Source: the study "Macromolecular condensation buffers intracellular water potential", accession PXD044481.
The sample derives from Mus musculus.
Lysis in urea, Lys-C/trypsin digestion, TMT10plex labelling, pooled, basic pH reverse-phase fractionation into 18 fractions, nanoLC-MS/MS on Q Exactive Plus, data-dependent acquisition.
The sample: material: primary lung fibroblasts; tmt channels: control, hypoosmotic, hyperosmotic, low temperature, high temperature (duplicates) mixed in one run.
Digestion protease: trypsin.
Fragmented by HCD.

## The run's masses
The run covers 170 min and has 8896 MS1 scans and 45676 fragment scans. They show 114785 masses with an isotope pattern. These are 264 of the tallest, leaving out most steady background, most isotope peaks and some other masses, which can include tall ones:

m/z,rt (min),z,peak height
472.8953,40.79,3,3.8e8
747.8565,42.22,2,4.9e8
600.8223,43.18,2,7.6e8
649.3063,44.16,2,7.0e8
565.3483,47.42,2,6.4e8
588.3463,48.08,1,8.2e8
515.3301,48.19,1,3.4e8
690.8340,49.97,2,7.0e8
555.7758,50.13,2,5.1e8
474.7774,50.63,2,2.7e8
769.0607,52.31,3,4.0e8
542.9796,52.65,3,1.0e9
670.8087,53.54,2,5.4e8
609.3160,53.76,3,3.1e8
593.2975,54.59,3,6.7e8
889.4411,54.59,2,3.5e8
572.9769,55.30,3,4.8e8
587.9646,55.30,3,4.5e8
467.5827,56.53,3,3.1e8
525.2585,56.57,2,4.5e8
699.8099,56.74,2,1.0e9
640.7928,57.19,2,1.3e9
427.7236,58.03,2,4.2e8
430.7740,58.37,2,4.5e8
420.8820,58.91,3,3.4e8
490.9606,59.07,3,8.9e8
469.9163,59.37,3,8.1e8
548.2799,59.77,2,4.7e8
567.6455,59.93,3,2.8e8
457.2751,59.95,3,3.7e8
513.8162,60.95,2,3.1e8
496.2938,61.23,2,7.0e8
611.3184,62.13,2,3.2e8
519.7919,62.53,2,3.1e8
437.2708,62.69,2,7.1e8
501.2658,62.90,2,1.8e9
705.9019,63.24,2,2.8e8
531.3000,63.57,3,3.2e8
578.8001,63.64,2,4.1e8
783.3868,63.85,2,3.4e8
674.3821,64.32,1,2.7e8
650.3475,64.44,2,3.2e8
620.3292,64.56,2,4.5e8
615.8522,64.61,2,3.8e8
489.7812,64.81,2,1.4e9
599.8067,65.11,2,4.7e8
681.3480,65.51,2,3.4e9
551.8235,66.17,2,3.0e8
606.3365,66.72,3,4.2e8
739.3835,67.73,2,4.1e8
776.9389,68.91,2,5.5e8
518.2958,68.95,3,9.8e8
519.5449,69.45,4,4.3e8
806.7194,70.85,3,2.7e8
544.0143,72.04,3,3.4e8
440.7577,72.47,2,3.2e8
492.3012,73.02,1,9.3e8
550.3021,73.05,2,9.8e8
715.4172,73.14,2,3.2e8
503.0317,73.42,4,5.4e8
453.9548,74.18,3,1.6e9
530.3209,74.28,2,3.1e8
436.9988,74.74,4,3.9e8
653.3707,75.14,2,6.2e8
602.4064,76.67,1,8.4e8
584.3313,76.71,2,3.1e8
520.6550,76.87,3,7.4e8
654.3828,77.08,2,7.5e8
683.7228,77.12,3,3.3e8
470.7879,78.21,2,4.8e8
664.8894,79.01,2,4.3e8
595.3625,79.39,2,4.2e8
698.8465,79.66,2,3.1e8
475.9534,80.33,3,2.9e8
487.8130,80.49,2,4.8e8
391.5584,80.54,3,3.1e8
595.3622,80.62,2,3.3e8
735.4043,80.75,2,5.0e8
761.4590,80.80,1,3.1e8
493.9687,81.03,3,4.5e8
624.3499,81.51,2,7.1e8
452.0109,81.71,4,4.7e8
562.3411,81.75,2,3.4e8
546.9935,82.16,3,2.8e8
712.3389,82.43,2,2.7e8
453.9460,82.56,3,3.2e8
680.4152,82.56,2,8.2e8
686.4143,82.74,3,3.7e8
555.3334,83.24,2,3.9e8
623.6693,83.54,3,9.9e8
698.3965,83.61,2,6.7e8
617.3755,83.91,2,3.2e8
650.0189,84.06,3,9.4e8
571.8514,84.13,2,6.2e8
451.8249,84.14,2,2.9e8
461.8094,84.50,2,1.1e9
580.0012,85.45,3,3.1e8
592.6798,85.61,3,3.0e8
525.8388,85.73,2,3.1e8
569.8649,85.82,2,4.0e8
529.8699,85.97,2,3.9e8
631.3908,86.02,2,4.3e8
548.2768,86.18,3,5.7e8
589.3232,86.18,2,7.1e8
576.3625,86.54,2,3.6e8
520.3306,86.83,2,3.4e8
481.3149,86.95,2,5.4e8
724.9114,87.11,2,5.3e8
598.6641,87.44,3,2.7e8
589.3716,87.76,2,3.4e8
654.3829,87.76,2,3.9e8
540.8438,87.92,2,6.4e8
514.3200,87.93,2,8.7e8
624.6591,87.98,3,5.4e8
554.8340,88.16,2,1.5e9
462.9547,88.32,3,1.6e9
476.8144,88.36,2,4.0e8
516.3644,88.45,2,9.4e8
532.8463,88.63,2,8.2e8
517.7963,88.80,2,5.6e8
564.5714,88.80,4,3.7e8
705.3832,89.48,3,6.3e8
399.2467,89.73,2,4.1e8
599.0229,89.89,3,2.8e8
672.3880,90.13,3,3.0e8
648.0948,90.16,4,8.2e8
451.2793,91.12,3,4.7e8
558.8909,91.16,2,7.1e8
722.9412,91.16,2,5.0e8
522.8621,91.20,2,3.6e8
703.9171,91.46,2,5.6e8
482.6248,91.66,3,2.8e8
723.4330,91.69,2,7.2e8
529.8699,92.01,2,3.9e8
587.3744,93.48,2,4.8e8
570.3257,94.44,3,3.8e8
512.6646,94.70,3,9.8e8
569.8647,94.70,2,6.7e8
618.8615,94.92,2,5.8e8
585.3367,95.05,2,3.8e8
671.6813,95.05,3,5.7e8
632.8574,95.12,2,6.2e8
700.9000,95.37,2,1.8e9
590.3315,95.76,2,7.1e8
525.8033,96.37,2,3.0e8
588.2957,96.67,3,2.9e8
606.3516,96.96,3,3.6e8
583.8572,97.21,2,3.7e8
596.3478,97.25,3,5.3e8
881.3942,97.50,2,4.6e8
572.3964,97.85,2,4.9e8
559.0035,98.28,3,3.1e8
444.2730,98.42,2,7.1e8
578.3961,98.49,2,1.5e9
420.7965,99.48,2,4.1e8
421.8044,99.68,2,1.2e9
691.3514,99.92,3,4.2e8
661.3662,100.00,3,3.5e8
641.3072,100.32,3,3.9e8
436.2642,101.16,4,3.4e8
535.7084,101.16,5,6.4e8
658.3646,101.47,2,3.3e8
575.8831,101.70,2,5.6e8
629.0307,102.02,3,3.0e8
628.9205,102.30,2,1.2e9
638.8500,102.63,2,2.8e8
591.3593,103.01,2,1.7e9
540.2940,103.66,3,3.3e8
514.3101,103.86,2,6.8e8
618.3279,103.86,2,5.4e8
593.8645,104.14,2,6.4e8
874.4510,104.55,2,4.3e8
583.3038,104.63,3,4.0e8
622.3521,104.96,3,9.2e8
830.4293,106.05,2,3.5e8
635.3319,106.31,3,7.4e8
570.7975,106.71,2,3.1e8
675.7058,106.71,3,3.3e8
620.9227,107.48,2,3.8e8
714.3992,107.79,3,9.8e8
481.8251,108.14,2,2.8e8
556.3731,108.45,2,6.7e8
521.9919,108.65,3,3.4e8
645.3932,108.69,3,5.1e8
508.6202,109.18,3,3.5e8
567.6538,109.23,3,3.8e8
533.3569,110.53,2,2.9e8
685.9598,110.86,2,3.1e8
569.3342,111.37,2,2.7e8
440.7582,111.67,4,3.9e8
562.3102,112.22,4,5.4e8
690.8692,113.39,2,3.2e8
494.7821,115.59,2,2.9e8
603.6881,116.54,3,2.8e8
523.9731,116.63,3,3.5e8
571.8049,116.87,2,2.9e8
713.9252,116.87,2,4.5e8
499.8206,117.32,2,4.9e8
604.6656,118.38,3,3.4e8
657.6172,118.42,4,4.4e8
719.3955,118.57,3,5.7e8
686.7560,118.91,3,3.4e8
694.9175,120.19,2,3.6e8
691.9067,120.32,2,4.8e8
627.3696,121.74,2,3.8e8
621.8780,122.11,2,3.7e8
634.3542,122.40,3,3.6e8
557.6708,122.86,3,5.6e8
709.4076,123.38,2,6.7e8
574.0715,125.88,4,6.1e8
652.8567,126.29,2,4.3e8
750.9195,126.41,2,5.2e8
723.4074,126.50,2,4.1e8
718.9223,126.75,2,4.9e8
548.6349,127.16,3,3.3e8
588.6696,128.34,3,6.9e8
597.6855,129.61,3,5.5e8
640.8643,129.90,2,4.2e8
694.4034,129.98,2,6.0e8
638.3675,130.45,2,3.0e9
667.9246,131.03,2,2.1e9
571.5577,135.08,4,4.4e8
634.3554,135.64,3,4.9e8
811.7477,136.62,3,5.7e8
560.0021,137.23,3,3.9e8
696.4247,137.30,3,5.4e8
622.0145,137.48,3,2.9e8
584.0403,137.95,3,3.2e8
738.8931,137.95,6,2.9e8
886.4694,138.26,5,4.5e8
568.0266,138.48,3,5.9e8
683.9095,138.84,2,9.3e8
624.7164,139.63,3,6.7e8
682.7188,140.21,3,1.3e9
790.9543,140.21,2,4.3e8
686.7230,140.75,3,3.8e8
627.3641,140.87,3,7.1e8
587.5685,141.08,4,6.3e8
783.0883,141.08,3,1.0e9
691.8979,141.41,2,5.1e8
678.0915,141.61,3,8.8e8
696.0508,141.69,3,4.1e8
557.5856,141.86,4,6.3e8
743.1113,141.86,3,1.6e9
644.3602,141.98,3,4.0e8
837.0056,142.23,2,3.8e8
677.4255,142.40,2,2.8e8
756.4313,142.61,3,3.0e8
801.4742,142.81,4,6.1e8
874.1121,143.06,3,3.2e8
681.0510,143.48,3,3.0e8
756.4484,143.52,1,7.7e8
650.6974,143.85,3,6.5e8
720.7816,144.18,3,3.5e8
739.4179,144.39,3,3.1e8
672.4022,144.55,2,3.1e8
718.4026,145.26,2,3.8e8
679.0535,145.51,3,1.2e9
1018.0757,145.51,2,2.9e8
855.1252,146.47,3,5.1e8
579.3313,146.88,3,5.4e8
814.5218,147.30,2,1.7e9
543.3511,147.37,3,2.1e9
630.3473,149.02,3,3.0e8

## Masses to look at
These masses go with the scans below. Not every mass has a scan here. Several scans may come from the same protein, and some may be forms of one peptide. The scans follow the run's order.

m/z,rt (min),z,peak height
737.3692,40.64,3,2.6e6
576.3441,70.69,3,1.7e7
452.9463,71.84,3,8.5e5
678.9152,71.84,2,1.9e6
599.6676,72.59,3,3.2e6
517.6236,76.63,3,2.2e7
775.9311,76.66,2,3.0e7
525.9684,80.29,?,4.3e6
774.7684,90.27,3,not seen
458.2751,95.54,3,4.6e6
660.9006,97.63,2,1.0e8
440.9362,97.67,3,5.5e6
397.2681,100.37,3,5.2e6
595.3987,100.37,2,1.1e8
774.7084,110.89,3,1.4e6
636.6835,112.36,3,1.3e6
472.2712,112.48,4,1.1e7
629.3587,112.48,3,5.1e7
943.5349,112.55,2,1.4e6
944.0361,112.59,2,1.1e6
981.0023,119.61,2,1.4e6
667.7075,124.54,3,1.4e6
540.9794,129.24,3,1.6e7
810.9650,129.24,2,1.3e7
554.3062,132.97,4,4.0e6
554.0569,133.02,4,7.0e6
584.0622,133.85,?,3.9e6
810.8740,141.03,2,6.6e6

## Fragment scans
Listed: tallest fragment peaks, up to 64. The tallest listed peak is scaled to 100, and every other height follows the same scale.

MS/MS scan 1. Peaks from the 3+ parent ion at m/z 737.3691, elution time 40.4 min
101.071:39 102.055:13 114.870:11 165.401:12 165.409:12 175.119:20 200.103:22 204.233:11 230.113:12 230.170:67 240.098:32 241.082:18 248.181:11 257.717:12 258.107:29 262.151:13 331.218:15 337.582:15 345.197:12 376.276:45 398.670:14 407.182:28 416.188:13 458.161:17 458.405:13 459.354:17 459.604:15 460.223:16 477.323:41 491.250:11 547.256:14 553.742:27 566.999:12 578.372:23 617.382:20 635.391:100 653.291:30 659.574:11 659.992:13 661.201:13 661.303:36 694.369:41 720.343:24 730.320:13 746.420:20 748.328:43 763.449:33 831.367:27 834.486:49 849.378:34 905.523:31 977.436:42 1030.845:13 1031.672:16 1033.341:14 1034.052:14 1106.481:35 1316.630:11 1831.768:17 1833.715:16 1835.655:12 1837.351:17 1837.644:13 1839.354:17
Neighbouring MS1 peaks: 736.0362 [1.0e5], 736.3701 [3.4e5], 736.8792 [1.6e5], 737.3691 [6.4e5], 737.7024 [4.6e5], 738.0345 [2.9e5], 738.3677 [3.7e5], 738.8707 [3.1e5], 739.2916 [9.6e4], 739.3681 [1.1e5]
Best match: [TMT6plex]-DDSNSTQEQAAAQGTTK[TMT6plex]
Chance of being right: 99%
Competing matches: none in contention
Peak identities: 101.071: immonium Q, 102.055: immonium E, 200.103: int QA, 230.113: int TQ, 230.170: cleaved tag, 240.098: int QE-H2O, 258.107: int QE, 345.197: b1, 376.276: y1, 460.223: b2, 477.323: y2, 547.256: b3, 578.372: y3, 617.382: y4-H2O, 635.391: y4, 661.303: b4, 730.320: b5-H2O, 746.420: y5-NH3, 748.328: b5, 763.449: y5, 831.367: b6-H2O, 834.486: y6, 849.378: b6, 905.523: y7, 977.436: b7, 1106.481: b8

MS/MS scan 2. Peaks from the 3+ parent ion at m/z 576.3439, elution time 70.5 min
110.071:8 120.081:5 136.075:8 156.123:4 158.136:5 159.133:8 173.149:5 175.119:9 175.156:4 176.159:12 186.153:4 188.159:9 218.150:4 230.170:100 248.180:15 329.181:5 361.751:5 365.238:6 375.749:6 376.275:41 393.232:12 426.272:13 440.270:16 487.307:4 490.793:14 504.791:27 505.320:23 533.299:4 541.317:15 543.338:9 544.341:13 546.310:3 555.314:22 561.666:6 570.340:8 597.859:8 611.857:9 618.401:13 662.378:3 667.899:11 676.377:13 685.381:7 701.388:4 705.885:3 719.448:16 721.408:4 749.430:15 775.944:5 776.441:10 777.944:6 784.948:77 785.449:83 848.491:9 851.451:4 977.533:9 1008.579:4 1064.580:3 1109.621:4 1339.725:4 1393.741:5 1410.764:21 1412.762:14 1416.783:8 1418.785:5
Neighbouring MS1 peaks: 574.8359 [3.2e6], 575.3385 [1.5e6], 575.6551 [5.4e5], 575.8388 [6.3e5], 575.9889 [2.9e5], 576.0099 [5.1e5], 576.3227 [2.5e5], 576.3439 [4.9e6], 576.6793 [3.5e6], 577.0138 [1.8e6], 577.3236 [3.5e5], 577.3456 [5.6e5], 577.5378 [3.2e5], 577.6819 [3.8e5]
Best match: [TMT6plex]-YK[TMT6plex]EETIEK[TMT6plex]
Chance of being right: 99%
Competing matches: none in contention
Peak identities: 136.075: immonium Y, 230.170: cleaved tag, 365.238: a1, 375.749: b2(2+), 376.275: y1, 393.232: b1, 440.270: b3(2+), 487.307: y2-H2O, 504.791: b4(2+), 505.320: y2, 546.310: b5-H2O(2+), 555.314: b5(2+), 570.340: parent-H2O(3+), 611.857: b6(2+), 618.401: y3, 667.899: y7(2+), 676.377: b7(2+), 719.448: y4, 848.491: y5, 977.533: y6, 1008.579: b4, 1109.621: b5

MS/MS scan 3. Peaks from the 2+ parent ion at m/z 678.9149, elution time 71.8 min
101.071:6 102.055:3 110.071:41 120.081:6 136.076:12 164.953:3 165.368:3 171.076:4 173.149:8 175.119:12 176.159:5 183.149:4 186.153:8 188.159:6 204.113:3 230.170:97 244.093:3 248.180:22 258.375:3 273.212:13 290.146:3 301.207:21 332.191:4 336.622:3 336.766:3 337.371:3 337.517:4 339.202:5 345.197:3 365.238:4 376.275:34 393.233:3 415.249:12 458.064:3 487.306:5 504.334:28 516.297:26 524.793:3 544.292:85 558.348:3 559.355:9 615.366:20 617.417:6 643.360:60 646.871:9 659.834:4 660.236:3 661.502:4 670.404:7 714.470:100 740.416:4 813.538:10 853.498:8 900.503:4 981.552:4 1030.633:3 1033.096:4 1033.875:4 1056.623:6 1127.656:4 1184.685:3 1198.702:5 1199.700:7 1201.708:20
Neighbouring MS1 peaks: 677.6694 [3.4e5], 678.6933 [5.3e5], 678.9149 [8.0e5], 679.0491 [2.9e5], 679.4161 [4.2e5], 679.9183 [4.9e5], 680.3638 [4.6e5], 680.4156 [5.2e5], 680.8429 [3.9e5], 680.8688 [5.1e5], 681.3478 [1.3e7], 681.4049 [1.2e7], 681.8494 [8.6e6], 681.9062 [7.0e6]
Best match: [TMT6plex]-ANEVPIQK[TMT6plex]
Chance of being right: 99%
Competing matches: none in contention
Peak identities: 101.071: immonium Q, 102.055: immonium E, 230.170: cleaved tag, 244.093: int NE, 273.212: a1, 301.207: b1, 339.202: int PIQ, 376.275: y1, 415.249: b2, 487.306: y2-NH3, 504.334: y2, 516.297: a3, 544.292: b3, 615.366: a4, 617.417: y3, 643.360: b4, 670.404: parent-NH3(2+), 714.470: y4, 740.416: b5, 813.538: y5, 853.498: b6, 981.552: b7, 1056.623: y7

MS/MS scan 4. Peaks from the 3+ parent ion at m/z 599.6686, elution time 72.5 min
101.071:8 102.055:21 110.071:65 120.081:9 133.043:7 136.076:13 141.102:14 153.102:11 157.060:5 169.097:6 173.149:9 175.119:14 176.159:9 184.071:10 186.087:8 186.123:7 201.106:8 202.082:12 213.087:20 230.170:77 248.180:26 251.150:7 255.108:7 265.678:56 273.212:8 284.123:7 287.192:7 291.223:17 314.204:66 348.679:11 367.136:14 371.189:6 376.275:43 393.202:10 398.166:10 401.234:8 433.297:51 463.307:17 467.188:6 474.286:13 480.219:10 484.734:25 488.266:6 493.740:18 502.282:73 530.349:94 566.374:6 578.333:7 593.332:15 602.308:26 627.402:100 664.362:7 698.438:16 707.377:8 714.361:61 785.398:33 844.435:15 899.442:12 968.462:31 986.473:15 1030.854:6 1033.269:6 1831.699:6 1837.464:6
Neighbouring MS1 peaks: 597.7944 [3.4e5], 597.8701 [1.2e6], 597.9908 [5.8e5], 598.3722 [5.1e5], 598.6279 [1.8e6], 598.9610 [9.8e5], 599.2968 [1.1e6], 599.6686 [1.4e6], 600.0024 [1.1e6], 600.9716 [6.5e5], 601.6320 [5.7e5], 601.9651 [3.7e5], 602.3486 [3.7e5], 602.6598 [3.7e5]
Best match: [TMT6plex]-GGGTPDANSLAPPGK[TMT6plex]
Chance of being right: 99%
Competing matches: none in contention
Peak identities: 141.102: int AP-CO, 169.097: int AP, 184.071: int NS-H2O, 186.087: int AN, 202.082: int NS, 213.087: int PD, 230.170: cleaved tag, 265.678: y3(2+), 284.123: int PDA, 287.192: b1, 314.204: y4(2+), 376.275: y1, 398.166: int PDAN, 401.234: b3, 433.297: y2, 474.286: a4, 502.282: b4, 530.349: y3, 627.402: y4, 698.438: y5, 714.361: b6, 785.398: b7, 899.442: b8, 968.462: b9-H2O, 986.473: b9

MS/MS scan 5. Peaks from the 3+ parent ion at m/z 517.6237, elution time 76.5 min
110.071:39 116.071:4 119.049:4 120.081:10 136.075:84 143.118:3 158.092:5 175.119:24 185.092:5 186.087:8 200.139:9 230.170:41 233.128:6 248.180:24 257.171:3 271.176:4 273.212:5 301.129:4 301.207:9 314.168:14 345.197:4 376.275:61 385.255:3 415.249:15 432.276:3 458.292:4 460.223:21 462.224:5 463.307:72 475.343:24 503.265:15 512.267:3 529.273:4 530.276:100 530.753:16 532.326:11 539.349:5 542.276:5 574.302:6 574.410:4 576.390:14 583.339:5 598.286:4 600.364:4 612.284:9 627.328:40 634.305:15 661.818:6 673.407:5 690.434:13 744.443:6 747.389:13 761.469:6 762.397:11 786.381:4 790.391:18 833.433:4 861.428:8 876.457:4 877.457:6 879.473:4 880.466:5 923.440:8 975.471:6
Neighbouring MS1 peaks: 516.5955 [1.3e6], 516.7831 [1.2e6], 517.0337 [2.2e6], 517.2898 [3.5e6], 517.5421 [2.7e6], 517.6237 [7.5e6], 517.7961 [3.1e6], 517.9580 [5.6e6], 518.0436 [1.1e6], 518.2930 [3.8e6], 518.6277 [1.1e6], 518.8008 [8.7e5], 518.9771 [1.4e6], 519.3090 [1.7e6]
Best match: [TMT6plex]-ANDPYANLSK[TMT6plex]
Chance of being right: 99%
Competing matches: none in contention
Peak identities: 136.075: immonium Y, 158.092: int AN-CO, 186.087: int AN, 230.170: cleaved tag, 273.212: a1, 301.207: b1, 376.275: y1, 415.249: b2, 463.307: y2, 512.267: b3-H2O, 530.276: b3, 576.390: y3, 627.328: b4, 673.407: y4-NH3, 690.434: y4, 744.443: y5-NH3, 761.469: y5, 762.397: a5, 790.391: b5, 833.433: a6, 861.428: b6, 975.471: b7

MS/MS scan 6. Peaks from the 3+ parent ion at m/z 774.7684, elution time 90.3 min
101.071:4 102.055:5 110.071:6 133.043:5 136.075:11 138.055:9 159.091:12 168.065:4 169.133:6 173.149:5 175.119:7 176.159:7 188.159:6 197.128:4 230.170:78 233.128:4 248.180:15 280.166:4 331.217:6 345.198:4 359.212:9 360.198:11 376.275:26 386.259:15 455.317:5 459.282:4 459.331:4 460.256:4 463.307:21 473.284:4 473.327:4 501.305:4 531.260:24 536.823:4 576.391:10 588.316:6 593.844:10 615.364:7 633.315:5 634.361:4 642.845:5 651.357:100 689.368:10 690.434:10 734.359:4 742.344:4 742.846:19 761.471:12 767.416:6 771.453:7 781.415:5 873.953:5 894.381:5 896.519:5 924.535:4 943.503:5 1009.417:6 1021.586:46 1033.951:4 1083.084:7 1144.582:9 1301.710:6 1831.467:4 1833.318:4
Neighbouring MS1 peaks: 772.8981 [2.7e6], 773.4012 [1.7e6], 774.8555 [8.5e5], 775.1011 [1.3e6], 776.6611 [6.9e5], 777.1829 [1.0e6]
Against scan 5, this peptide measures about 771.43 Da heavier. Shared peaks include scan 5's y1, y2, y3, y4 and y5. Moved by the same mass: that scan's b3 to 1301.710 (b8 here).
Best match: [TMT6plex]-EGDLK[TMT6plex]ANDPYANLSK[TMT6plex]
Chance of being right: 99%
Competing matches: none in contention
Peak identities: 102.055: immonium E, 136.075: immonium Y, 230.170: cleaved tag, 331.217: a1, 359.212: b1, 376.275: y1, 463.307: y2, 501.305: b5(2+), 531.260: b3, 536.823: b6(2+), 576.391: y3, 593.844: b7(2+), 642.845: b8-NH3(2+), 651.357: b8(2+), 690.434: y4, 761.471: y5, 781.415: b10(2+), 873.953: b12(2+), 896.519: y12(2+), 924.535: y6, 1021.586: y7, 1301.710: b8

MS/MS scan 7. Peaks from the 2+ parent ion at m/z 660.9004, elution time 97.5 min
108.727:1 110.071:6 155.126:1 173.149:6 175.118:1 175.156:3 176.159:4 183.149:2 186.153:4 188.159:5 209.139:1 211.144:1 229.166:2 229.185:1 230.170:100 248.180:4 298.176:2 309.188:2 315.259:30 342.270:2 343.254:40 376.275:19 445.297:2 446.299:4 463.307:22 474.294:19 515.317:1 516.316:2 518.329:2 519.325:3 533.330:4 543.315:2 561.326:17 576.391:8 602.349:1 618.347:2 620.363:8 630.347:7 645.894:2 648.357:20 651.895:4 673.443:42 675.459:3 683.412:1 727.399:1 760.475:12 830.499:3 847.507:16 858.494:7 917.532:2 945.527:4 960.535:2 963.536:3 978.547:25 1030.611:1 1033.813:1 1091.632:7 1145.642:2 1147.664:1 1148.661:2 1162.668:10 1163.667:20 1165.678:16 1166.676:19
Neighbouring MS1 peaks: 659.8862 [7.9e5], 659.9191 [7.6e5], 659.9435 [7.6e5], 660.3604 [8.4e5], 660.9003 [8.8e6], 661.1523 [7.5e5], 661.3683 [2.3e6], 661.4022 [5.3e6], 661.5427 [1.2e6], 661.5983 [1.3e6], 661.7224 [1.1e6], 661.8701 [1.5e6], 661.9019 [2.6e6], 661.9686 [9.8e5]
Best match: [TMT6plex]-IMSSPLSK[TMT6plex]
Chance of being right: 99%
Competing matches: none in contention
Peak identities: 183.149: int PL-CO, 211.144: int PL, 230.170: cleaved tag, 298.176: int SPL, 315.259: a1, 343.254: b1, 376.275: y1, 445.297: y2-H2O, 446.299: a2, 463.307: y2, 474.294: b2, 533.330: a3, 543.315: b3-H2O, 561.326: b3, 576.391: y3, 620.363: a4, 630.347: b4-H2O, 648.357: b4, 651.895: parent-H2O(2+), 673.443: y4, 727.399: b5-H2O, 760.475: y5, 830.499: a6, 847.507: y6, 858.494: b6, 917.532: a7, 945.527: b7, 960.535: y7-H2O, 978.547: y7

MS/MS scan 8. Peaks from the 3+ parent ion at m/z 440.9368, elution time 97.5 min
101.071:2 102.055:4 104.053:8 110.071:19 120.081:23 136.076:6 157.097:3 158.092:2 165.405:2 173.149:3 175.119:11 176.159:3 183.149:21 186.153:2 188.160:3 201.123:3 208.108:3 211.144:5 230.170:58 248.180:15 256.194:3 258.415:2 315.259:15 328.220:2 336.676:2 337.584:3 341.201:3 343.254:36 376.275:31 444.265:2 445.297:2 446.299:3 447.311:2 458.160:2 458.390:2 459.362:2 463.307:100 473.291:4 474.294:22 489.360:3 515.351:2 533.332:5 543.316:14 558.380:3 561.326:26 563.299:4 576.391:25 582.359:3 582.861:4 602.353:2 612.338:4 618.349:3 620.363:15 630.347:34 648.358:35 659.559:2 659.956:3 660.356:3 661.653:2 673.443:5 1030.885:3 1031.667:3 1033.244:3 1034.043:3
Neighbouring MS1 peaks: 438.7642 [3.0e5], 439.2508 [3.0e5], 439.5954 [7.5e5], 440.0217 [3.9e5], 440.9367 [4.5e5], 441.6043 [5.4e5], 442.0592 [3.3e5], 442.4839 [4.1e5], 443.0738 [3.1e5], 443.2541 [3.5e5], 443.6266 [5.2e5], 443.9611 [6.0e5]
Same neutral mass as scan 7, in a different charge state and at about the same time. Shared peaks include that scan's b1, b2, b3, b4, y1, y2, y3 and y4.
Best match: [TMT6plex]-IMSSPLSK[TMT6plex]
Chance of being right: 99%
Competing matches: none in contention
Peak identities: 104.053: immonium M, 183.149: int PL-CO, 201.123: int LS, 211.144: int PL, 230.170: cleaved tag, 315.259: a1, 328.220: y4-H2O(2+), 343.254: b1, 376.275: y1, 445.297: y2-H2O, 446.299: a2, 463.307: y2, 474.294: b2, 533.332: a3, 543.316: b3-H2O, 558.380: y3-H2O, 561.326: b3, 576.391: y3, 620.363: a4, 630.347: b4-H2O, 648.358: b4, 673.443: y4

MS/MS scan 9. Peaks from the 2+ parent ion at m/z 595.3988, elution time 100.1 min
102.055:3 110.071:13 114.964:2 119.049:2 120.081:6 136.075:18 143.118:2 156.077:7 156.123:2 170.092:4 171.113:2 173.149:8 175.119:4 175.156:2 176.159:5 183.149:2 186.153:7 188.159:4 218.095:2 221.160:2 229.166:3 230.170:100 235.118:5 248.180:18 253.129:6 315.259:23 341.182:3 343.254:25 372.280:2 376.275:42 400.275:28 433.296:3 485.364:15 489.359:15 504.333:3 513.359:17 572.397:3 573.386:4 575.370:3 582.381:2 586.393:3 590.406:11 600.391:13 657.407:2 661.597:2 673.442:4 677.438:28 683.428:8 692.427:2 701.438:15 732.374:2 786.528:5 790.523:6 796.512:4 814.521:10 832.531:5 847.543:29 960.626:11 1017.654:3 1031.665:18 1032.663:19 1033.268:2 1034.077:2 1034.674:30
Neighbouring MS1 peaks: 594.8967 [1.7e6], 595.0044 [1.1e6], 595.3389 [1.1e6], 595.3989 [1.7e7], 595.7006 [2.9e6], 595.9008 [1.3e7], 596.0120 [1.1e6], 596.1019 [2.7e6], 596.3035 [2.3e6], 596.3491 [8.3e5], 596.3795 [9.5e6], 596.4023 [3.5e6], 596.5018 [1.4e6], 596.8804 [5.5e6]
Best match: [TMT6plex]-LGISTIK[TMT6plex]
Chance of being right: 99%
Competing matches: none in contention
Peak identities: 143.118: int GI-CO, 171.113: int GI, 230.170: cleaved tag, 315.259: a1, 343.254: b1, 372.280: a2, 376.275: y1, 400.275: b2, 485.364: a3, 489.359: y2, 513.359: b3, 572.397: y3-H2O, 582.381: b4-H2O, 586.393: parent-H2O(2+), 590.406: y3, 600.391: b4, 673.442: a5, 677.438: y4, 683.428: b5-H2O, 701.438: b5, 786.528: a6, 790.523: y5, 796.512: b6-H2O, 814.521: b6, 847.543: y6

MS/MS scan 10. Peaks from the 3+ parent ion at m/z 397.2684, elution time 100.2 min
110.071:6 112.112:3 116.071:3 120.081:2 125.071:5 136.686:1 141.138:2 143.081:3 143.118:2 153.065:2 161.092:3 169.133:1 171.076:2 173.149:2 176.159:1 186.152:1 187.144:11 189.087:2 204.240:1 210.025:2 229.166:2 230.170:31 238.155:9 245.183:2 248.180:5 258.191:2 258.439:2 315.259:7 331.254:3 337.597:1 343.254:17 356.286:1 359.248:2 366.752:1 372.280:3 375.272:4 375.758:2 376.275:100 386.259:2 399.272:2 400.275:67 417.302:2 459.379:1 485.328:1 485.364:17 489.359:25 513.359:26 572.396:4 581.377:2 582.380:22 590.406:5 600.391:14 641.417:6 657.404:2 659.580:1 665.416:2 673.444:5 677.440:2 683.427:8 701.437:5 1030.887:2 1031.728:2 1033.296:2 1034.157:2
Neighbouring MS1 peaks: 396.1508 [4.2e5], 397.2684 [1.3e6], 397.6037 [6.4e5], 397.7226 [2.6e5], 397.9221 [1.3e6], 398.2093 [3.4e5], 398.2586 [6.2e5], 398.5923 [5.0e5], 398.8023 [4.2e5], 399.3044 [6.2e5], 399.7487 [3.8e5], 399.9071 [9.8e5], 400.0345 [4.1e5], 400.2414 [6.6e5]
Same neutral mass as scan 9, in a different charge state and at about the same time. Recurring here: scan 9's b2, b3, b4, b5, y1, y2, y3 and y4.
Best match: [TMT6plex]-LGISTIK[TMT6plex]
Chance of being right: 99%
Competing matches: none in contention
Peak identities: 161.092: int ST-CO, 171.076: int ST-H2O, 189.087: int ST, 230.170: cleaved tag, 245.183: y2(2+), 315.259: a1, 343.254: b1, 359.248: y1-NH3, 372.280: a2, 376.275: y1, 400.275: b2, 485.364: a3, 489.359: y2, 513.359: b3, 572.396: y3-H2O, 582.380: b4-H2O, 590.406: y3, 600.391: b4, 673.444: a5, 677.440: y4, 683.427: b5-H2O, 701.437: b5

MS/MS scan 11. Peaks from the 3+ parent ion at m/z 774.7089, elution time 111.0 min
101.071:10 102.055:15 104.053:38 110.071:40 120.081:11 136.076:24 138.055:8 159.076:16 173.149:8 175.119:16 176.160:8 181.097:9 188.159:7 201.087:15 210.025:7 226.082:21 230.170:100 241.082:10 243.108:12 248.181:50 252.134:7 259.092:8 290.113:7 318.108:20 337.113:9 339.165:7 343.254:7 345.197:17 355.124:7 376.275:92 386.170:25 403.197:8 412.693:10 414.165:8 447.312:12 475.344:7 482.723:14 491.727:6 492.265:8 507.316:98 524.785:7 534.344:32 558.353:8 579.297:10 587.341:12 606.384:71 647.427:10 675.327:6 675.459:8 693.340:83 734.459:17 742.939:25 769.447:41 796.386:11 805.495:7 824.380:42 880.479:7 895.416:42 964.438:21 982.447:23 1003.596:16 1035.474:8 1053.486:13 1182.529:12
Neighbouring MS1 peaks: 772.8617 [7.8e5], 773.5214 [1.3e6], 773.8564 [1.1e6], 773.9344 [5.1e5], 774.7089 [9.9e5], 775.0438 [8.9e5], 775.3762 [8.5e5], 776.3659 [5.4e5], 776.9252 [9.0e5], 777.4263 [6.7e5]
Best match: [TMT6plex]-DFSNMASAEENQYVMK[TMT6plex]
Chance of being right: 99%
Competing matches: none in contention
Peak identities: 101.071: immonium Q, 102.055: immonium E, 104.053: immonium M, 120.081: immonium F, 136.076: immonium Y, 159.076: int AS, 201.087: int AE, 230.170: cleaved tag, 241.082: int EE-H2O, 243.108: int NQ, 259.092: int EE, 345.197: b1, 376.275: y1, 492.265: b2, 507.316: y2, 579.297: b3, 606.384: y3, 675.327: b4-H2O, 693.340: b4, 769.447: y4, 796.386: a5, 824.380: b5, 880.479: y5-NH3, 895.416: b6, 964.438: b7-H2O, 982.447: b7, 1035.474: b8-H2O, 1053.486: b8, 1182.529: b9

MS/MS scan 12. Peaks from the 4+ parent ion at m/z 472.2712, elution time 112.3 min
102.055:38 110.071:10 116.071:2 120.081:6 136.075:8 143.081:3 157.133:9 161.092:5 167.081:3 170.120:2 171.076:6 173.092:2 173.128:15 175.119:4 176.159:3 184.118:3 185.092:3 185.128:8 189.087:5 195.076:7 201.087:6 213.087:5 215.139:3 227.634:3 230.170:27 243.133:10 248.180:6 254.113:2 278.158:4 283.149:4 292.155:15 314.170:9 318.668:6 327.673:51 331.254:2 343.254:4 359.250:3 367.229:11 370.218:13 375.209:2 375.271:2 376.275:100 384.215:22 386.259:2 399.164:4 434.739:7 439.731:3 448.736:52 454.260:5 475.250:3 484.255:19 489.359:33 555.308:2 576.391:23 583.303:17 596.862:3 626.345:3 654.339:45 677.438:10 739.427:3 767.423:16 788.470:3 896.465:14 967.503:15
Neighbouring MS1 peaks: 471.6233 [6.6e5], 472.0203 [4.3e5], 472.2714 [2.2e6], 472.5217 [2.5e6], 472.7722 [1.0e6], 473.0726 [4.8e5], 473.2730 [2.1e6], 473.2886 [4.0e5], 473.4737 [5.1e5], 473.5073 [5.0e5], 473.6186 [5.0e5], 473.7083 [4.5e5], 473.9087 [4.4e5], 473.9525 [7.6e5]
Best match: [TMT6plex]-HSEALEALETSIK[TMT6plex]
Chance of being right: 99%
Competing matches: none in contention
Peak identities: 102.055: immonium E, 110.071: immonium H, 157.133: int AL-CO, 161.092: int TS-CO, 171.076: int TS-H2O, 173.092: int EA-CO, 184.118: b1(2+), 185.128: int AL, 189.087: int TS, 201.087: int EA, 215.139: int LE-CO, 227.634: b2(2+), 230.170: cleaved tag, 243.133: int LE, 283.149: b3-H2O(2+), 292.155: b3(2+), 314.170: int EAL, 318.668: b4-H2O(2+), 327.673: b4(2+), 359.250: y1-NH3, 367.229: b1, 375.209: b5-H2O(2+), 376.275: y1, 384.215: b5(2+), 439.731: b6-H2O(2+), 448.736: b6(2+), 454.260: b2, 475.250: b7-H2O(2+), 484.255: b7(2+), 489.359: y2, 555.308: a3, 576.391: y3, 583.303: b3, 626.345: a4, 654.339: b4, 677.438: y4, 739.427: a5, 767.423: b5, 788.470: y5-H2O, 896.465: b6, 967.503: b7

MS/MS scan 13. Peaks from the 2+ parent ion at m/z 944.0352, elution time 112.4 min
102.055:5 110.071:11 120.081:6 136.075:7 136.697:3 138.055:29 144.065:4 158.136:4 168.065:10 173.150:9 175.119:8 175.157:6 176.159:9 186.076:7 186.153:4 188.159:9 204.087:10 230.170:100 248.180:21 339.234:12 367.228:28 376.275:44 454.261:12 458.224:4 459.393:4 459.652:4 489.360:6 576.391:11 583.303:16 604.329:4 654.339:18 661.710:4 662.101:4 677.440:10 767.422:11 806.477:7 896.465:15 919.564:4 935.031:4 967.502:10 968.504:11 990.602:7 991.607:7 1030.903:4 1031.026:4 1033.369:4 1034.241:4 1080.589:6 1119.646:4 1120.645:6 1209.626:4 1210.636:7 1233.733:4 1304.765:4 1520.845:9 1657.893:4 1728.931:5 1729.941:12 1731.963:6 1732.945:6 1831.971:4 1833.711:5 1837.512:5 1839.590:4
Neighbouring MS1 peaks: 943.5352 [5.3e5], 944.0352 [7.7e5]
Best match: [TMT6plex]-HSEALEALETSIK[TMT6plex] isolated at M+1
Chance of being right: 99%
Competing matches: none in contention
Peak identities: 102.055: immonium E, 110.071: immonium H, 230.170: cleaved tag, 339.234: a1, 367.228: b1, 376.275: y1, 454.261: b2, 489.360: y2, 576.391: y3, 583.303: b3, 654.339: b4, 677.440: y4, 767.422: b5, 806.477: y5, 896.465: b6, 919.564: y6, 967.502: b7, 968.504: b7 isotope, 990.602: y7, 991.607: y7 isotope, 1080.589: b8, 1119.646: y8, 1120.645: y8 isotope, 1209.626: b9, 1210.636: b9 isotope

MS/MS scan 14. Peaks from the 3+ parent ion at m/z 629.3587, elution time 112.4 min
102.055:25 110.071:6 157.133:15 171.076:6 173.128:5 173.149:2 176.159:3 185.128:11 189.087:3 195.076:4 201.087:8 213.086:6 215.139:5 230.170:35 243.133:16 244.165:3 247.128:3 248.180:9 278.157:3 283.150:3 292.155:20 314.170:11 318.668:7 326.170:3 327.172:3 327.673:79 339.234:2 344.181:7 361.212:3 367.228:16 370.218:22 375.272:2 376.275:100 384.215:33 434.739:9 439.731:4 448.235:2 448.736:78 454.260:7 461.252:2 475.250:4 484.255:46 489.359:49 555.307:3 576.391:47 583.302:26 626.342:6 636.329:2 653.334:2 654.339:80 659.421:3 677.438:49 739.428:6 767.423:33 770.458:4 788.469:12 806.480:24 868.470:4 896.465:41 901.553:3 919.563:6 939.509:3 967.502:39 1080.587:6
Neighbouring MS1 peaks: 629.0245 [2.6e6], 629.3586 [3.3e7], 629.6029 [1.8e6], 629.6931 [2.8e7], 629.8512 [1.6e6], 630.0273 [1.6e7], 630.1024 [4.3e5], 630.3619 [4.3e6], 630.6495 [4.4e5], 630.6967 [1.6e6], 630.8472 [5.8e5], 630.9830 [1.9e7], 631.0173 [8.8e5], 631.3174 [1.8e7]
The same neutral mass as scan 12, at another charge and at about the same time. Shared peaks include scan 12's b6, b6(2+), b7, b7(2+), y1, y2, y3 and y4.
Best match: [TMT6plex]-HSEALEALETSIK[TMT6plex]
Chance of being right: 99%
Competing matches: none in contention
Peak identities: 102.055: immonium E, 110.071: immonium H, 157.133: int AL-CO, 171.076: int TS-H2O, 185.128: int AL, 189.087: int TS, 201.087: int EA, 215.139: int LE-CO, 230.170: cleaved tag, 243.133: int LE, 283.150: b3-H2O(2+), 292.155: b3(2+), 314.170: int EAL, 318.668: b4-H2O(2+), 326.170: int LET-H2O, 327.673: b4(2+), 339.234: a1, 344.181: int LET, 367.228: b1, 376.275: y1, 384.215: b5(2+), 439.731: b6-H2O(2+), 448.736: b6(2+), 454.260: b2, 475.250: b7-H2O(2+), 484.255: b7(2+), 489.359: y2, 555.307: a3, 576.391: y3, 583.302: b3, 626.342: a4, 636.329: b4-H2O, 654.339: b4, 659.421: y4-H2O, 677.438: y4, 739.428: a5, 767.423: b5, 788.469: y5-H2O, 806.480: y5, 868.470: a6, 896.465: b6, 901.553: y6-H2O, 919.563: y6, 939.509: a7, 967.502: b7, 1080.587: b8

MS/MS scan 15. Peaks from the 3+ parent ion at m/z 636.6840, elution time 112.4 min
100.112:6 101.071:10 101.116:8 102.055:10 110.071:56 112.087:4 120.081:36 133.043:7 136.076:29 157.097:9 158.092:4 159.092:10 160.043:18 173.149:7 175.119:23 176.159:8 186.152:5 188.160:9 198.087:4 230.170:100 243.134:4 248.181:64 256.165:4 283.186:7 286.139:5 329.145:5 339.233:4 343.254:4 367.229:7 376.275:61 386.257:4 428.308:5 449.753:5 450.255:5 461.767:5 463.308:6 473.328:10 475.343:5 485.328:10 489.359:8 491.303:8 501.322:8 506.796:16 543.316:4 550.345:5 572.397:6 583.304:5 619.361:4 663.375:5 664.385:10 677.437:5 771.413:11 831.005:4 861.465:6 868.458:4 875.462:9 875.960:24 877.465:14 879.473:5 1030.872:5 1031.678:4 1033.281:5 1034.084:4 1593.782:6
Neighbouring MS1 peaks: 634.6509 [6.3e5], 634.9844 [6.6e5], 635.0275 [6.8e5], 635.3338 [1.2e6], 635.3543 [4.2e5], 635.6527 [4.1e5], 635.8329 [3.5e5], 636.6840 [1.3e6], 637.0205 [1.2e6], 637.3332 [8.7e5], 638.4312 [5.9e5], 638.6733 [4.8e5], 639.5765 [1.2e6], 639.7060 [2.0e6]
Relative to scan 12, this peptide measures about 21.97 Da heavier. Recurring here: scan 12's b1, b3, y1, y2 and y4.
Best match: [TMT6plex]-HSEALEALETSIK[TMT6plex] + a sodium ion in place of a proton (+21.982 Da) (site open)
Chance of being right: 90%
Competing matches: none in contention
Peak identities: 102.055: immonium E, 110.071: immonium H, 230.170: cleaved tag, 339.233: a1, 367.229: b1, 376.275: y1, 489.359: y2, 506.796: y7(2+), 583.304: b3, 663.375: y10(2+), 677.437: y4, 771.413: y12(2+)

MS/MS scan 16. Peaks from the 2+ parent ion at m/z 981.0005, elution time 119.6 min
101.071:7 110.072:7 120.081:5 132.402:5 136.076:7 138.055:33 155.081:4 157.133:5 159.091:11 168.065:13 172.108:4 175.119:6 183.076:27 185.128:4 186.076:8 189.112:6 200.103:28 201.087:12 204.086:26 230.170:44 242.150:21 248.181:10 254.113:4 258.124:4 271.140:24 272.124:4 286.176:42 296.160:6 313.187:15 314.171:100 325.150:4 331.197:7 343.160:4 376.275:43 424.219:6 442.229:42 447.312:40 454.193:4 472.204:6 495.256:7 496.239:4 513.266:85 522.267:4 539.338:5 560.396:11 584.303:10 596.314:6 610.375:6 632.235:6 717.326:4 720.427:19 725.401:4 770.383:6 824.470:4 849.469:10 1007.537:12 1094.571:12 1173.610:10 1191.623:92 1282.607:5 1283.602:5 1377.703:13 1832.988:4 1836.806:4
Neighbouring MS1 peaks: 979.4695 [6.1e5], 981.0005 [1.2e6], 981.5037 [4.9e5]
Best match: [Acetyl]-SAIQAAWPSGTEC[Carbamidomethyl]IAK[TMT6plex]
Chance of being right: 99%
Competing matches: none in contention
Peak identities: 101.071: immonium Q, 157.133: int AI-CO, 159.091: immonium W, 172.108: int QA-CO, 183.076: b2-H2O, 185.128: int AI, 200.103: int QA, 201.087: b2, 230.170: cleaved tag, 242.150: int IQ, 258.124: int AW, 271.140: int QAA, 286.176: a3, 296.160: b3-H2O, 313.187: int AIQ, 314.171: b3, 343.160: int PSGT, 376.275: y1, 424.219: b4-H2O, 442.229: b4, 447.312: y2, 472.204: int PSGTE, 495.256: b5-H2O, 496.239: b5-NH3, 513.266: b5, 560.396: y3, 584.303: b6, 596.314: y9(2+), 632.235: int PSGTEC[Carbamidomethyl], 720.427: y4, 770.383: b7, 849.469: y5, 1007.537: y7, 1094.571: y8, 1173.610: y9-H2O, 1191.623: y9, 1377.703: y10

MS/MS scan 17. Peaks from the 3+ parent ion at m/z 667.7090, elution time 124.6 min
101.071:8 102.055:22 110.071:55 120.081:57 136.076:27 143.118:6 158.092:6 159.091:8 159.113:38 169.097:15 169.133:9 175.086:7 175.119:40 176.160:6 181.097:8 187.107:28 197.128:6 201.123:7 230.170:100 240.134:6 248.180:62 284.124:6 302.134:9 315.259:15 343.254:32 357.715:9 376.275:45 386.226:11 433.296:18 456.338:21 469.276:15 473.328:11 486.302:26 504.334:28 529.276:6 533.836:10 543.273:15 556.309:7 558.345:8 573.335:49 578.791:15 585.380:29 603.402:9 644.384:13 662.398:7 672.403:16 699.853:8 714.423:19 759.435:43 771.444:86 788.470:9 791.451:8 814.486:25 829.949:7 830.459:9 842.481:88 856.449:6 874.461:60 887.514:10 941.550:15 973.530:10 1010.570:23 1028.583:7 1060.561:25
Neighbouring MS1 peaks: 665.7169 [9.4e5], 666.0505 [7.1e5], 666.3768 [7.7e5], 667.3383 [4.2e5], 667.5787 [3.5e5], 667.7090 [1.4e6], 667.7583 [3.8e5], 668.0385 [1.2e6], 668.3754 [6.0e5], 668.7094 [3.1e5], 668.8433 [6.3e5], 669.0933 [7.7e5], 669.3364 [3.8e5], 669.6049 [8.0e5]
Best match: [TMT6plex]-LLEEGAVSVDSVSPTLR
Chance of being right: 99%
Competing matches: none in contention
Peak identities: 102.055: immonium E, 158.092: y1-NH3, 159.113: int VS-CO, 169.097: int VS-H2O, 175.119: y1, 187.107: int VS, 230.170: cleaved tag, 284.124: int SVD-H2O, 302.134: int SVD, 315.259: a1, 343.254: b1, 456.338: b2, 469.276: y4-NH3, 486.302: y4, 556.309: y5-NH3, 573.335: y5, 585.380: b3, 672.403: y6, 714.423: b4, 759.435: y7, 771.444: b5, 814.486: a6, 842.481: b6, 856.449: y8-H2O, 874.461: y8, 941.550: b7, 973.530: y9, 1010.570: b8-H2O, 1028.583: b8, 1060.561: y10

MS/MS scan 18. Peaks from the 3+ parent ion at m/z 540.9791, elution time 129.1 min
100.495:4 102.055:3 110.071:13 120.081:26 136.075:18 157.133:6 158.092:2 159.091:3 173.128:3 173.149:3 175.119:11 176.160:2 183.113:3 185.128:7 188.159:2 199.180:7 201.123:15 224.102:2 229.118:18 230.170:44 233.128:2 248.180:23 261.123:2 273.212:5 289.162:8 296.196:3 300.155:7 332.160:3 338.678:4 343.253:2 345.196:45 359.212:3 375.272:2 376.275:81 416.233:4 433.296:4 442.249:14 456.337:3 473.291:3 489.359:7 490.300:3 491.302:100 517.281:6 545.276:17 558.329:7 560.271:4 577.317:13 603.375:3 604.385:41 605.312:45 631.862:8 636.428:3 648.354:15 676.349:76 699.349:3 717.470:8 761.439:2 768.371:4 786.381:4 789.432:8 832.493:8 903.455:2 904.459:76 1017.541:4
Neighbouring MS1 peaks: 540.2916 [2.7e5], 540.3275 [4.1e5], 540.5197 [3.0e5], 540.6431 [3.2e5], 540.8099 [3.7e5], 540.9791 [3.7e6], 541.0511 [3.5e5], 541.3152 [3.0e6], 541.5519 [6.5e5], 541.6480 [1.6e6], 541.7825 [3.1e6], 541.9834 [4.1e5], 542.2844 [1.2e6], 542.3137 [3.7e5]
Best match: [TMT6plex]-DPYALDLIDK[TMT6plex]
Chance of being right: 99%
Competing matches: none in contention
Peak identities: 136.075: immonium Y, 157.133: int AL-CO, 185.128: int AL, 201.123: int LD-CO, 229.118: int LD, 230.170: cleaved tag, 233.128: int PY-CO, 261.123: int PY, 300.155: int ALD, 332.160: int PYA, 345.196: b1, 376.275: y1, 442.249: b2, 473.291: y6(2+), 491.302: y2, 560.271: int PYALD, 577.317: a3, 604.385: y3, 605.312: b3, 648.354: a4, 676.349: b4, 717.470: y4, 761.439: a5, 789.432: b5, 832.493: y5, 904.459: b6, 1017.541: b7

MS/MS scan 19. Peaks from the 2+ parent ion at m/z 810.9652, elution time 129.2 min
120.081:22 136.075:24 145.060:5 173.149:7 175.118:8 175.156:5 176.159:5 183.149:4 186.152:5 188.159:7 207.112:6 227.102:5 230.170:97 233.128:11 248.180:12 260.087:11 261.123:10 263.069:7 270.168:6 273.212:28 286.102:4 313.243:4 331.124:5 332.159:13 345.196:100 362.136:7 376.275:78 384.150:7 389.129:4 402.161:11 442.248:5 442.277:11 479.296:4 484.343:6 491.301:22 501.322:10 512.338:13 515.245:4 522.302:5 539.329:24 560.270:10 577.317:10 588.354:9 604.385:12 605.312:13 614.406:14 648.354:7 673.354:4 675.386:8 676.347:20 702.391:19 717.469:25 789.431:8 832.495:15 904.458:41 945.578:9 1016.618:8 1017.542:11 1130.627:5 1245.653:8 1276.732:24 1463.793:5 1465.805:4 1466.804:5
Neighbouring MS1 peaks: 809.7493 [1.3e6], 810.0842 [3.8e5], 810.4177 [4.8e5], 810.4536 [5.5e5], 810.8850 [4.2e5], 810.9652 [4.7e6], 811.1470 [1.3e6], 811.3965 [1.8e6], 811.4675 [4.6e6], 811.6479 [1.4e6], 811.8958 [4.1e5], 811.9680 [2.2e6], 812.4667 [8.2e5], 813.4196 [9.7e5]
The same neutral mass as scan 18, in a different charge state and at about the same time. The peaks in common include scan 18's b5, b6, b7, y1, y2, y3, y4 and y5.
Best match: [TMT6plex]-DPYALDLIDK[TMT6plex]
Chance of being right: 99%
Competing matches: none in contention
Peak identities: 136.075: immonium Y, 230.170: cleaved tag, 233.128: int PY-CO, 261.123: int PY, 332.159: int PYA, 345.196: b1, 376.275: y1, 442.248: b2, 491.301: y2, 560.270: int PYALD, 577.317: a3, 604.385: y3, 605.312: b3, 648.354: a4, 673.354: int PYALDL, 676.347: b4, 717.469: y4, 789.431: b5, 832.495: y5, 904.458: b6, 945.578: y6, 1016.618: y7, 1017.542: b7, 1130.627: b8, 1245.653: b9, 1276.732: y9

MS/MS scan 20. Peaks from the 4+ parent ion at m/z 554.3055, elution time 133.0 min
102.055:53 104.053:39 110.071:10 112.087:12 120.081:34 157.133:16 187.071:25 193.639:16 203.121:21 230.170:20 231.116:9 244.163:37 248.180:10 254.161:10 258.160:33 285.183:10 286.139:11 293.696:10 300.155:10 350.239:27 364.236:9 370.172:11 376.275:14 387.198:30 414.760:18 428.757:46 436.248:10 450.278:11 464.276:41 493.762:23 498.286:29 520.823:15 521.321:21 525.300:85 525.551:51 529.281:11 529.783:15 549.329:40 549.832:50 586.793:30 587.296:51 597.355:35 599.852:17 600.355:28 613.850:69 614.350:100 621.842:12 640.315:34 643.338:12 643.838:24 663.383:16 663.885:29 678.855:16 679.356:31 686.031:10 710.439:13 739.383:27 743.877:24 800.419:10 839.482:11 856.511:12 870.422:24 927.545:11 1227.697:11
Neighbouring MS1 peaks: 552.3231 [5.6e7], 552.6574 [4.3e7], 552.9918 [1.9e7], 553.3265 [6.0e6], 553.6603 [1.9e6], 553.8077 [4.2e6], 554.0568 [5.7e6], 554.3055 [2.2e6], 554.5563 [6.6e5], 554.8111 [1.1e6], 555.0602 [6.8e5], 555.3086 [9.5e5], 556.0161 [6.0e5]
Best match: [TMT6plex]-REVLEALGEVMVNRPRD isolated at M+2
Chance of being right: 99%
Competing matches: none in contention
Peak identities: 102.055: immonium E, 104.053: immonium M, 112.087: immonium R-NH3, 187.071: int GE, 193.639: b1(2+), 203.121: int VM-CO, 230.170: cleaved tag, 231.116: int VM, 254.161: int RP, 258.160: b2(2+), 286.139: int GEV, 300.155: int LGE, 364.236: b4(2+), 370.172: y3-NH3, 387.198: y3, 428.757: b5(2+), 464.276: b6(2+), 493.762: y8(2+), 498.286: b2-NH3, 520.823: b7(2+), 521.321: b7(2+) isotope, 549.329: b8(2+), 549.832: b8(2+) isotope, 586.793: y10(2+), 587.296: y10(2+) isotope, 597.355: b3-NH3, 613.850: b9(2+), 614.350: b9(2+) isotope, 640.315: y5-NH3, 643.338: y11(2+), 643.838: y11(2+) isotope, 663.383: b10(2+), 663.885: b10(2+) isotope, 678.855: y12(2+), 679.356: y12(2+) isotope, 710.439: b4-NH3, 739.383: y6-NH3, 839.482: b5-NH3, 856.511: b5, 870.422: y7-NH3, 927.545: b6

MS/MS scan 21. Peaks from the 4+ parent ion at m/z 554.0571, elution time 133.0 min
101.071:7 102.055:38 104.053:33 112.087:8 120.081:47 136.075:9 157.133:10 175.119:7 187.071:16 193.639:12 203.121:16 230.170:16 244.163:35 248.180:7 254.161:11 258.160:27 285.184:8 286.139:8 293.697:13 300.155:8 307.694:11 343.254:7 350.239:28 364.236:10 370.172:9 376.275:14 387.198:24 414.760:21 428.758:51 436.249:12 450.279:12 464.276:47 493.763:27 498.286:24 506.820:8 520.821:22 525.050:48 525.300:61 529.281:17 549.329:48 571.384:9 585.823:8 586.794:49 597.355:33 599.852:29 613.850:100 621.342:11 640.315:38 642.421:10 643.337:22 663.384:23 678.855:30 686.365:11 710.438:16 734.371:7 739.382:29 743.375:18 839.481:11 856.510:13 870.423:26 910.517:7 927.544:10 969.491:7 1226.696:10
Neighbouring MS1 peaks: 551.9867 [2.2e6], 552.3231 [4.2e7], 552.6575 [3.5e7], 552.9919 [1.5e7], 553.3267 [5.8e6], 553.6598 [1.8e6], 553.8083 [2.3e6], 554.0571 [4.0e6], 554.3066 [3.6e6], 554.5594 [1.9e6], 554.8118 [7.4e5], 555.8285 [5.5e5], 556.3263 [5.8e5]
Best match: [TMT6plex]-REVLEALGEVMVNRPRD isolated at M+1
Chance of being right: 99%
Competing matches: none in contention
Peak identities: 102.055: immonium E, 104.053: immonium M, 112.087: immonium R-NH3, 187.071: int GE, 193.639: b1(2+), 230.170: cleaved tag, 254.161: int RP, 258.160: b2(2+), 286.139: int GEV, 300.155: int LGE, 307.694: b3(2+), 364.236: b4(2+), 370.172: y3-NH3, 387.198: y3, 428.758: b5(2+), 464.276: b6(2+), 493.763: y8(2+), 498.286: b2-NH3, 520.821: b7(2+), 549.329: b8(2+), 586.794: y10(2+), 597.355: b3-NH3, 613.850: b9(2+), 640.315: y5-NH3, 643.337: y11(2+), 663.384: b10(2+), 678.855: y12(2+), 710.438: b4-NH3, 734.371: y13-H2O(2+), 739.382: y6-NH3, 743.375: y13(2+), 839.481: b5-NH3, 856.510: b5, 870.423: y7-NH3, 910.517: b6-NH3, 927.544: b6, 969.491: y8-NH3, 1226.696: b9

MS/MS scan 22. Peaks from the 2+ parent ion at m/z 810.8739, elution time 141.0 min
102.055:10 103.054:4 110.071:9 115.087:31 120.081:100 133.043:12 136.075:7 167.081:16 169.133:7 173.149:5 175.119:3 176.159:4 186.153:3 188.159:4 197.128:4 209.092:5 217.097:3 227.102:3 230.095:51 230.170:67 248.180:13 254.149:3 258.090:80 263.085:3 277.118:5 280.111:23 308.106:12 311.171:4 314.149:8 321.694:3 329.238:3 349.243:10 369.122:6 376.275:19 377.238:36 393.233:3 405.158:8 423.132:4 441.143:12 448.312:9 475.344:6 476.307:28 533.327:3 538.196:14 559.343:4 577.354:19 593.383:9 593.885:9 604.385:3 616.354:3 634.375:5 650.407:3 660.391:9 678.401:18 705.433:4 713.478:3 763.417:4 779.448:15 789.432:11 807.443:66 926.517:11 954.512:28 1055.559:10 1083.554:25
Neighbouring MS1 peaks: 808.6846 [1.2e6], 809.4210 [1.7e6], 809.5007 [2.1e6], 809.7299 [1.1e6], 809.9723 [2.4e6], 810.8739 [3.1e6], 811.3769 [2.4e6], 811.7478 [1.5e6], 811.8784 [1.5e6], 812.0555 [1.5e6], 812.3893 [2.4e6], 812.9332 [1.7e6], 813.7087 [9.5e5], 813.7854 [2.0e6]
Best match: [TMT6plex]-FVTTEFEPC[Carbamidomethyl]FD
Chance of being right: 99%
Competing matches: none in contention
Peak identities: 102.055: immonium E, 120.081: immonium F, 133.043: immonium C(cam), 209.092: int EP-H2O, 227.102: int EP, 230.095: int PC[Carbamidomethyl]-CO, 230.170: cleaved tag, 258.090: int PC[Carbamidomethyl], 277.118: int EF, 280.111: int C[Carbamidomethyl]F-CO, 308.106: int C[Carbamidomethyl]F, 349.243: a1, 377.238: b1, 405.158: int PC[Carbamidomethyl]F, 423.132: y3-H2O, 441.143: y3, 448.312: a2, 476.307: b2, 538.196: y4, 559.343: b3-H2O, 577.354: b3, 650.407: a4, 660.391: b4-H2O, 678.401: b4, 779.448: a5, 789.432: b5-H2O, 807.443: b5, 926.517: a6, 954.512: b6, 1055.559: a7, 1083.554: b7

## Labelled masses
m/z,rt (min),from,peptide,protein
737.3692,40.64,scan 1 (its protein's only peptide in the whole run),[TMT6plex]-DDSNSTQEQAAAQGTTK[TMT6plex],Hirip3 (rests on one peptide)
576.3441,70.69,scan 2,[TMT6plex]-YK[TMT6plex]EETIEK[TMT6plex],Rpl26
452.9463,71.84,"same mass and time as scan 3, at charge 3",[TMT6plex]-ANEVPIQK[TMT6plex],Gatm
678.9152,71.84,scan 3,[TMT6plex]-ANEVPIQK[TMT6plex],Gatm
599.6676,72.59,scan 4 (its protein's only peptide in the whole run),[TMT6plex]-GGGTPDANSLAPPGK[TMT6plex],Pygo2 (rests on one peptide)
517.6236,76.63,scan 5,[TMT6plex]-ANDPYANLSK[TMT6plex],Abcf1
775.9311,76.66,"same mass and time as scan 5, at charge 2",[TMT6plex]-ANDPYANLSK[TMT6plex],Abcf1
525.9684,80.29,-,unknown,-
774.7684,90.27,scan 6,[TMT6plex]-EGDLK[TMT6plex]ANDPYANLSK[TMT6plex],Abcf1
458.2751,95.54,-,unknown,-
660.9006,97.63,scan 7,[TMT6plex]-IMSSPLSK[TMT6plex],Rpl26
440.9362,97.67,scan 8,[TMT6plex]-IMSSPLSK[TMT6plex],Rpl26
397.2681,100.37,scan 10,[TMT6plex]-LGISTIK[TMT6plex],Gatm
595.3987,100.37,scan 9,[TMT6plex]-LGISTIK[TMT6plex],Gatm
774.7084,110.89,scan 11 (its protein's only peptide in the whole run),[TMT6plex]-DFSNMASAEENQYVMK[TMT6plex],Serpini1 (rests on one peptide)
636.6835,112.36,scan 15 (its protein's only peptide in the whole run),"[TMT6plex]-HSEALEALETSIK[TMT6plex] plus a sodium ion in place of a proton (+21.982 Da), site not determined",Farp1 (rests on one peptide)
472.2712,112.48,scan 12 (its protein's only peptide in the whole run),[TMT6plex]-HSEALEALETSIK[TMT6plex],Farp1 (rests on one peptide)
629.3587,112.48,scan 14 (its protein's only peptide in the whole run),[TMT6plex]-HSEALEALETSIK[TMT6plex],Farp1 (rests on one peptide)
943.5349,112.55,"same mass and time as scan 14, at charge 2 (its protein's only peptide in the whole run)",[TMT6plex]-HSEALEALETSIK[TMT6plex],Farp1 (rests on one peptide)
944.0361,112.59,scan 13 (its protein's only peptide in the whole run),[TMT6plex]-HSEALEALETSIK[TMT6plex] isolated at M+1,Farp1 (rests on one peptide)
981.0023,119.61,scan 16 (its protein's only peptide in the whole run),[Acetyl]-SAIQAAWPSGTEC[Carbamidomethyl]IAK[TMT6plex],Csk (rests on one peptide)
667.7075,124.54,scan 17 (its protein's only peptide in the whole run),[TMT6plex]-LLEEGAVSVDSVSPTLR,Wdfy3 (rests on one peptide)
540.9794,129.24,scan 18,[TMT6plex]-DPYALDLIDK[TMT6plex],Cdk9
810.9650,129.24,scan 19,[TMT6plex]-DPYALDLIDK[TMT6plex],Cdk9
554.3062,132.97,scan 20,[TMT6plex]-REVLEALGEVMVNRPRD isolated at M+2,Abcf1
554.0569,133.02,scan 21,[TMT6plex]-REVLEALGEVMVNRPRD isolated at M+1,Abcf1
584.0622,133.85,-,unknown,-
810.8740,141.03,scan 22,[TMT6plex]-FVTTEFEPC[Carbamidomethyl]FD,Gatm

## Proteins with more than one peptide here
- Scans 2, 7 and 8: 2 peptides of Large ribosomal subunit protein uL24 (Rpl26, P61255). These scans cover residues 29-36 and 135-142 of its 145 residues.
- Scans 3, 9, 10 and 22: 3 peptides of Glycine amidinotransferase, mitochondrial (Gatm, Q9D964). These scans cover residues 244-254, 374-381 and 386-392 of its 423 residues.
- Scans 5, 6, 20 and 21: 3 peptides of ATP-binding cassette sub-family F member 1 (Abcf1, Q6P542). These scans cover residues 233-247 and 821-837 of its 837 residues.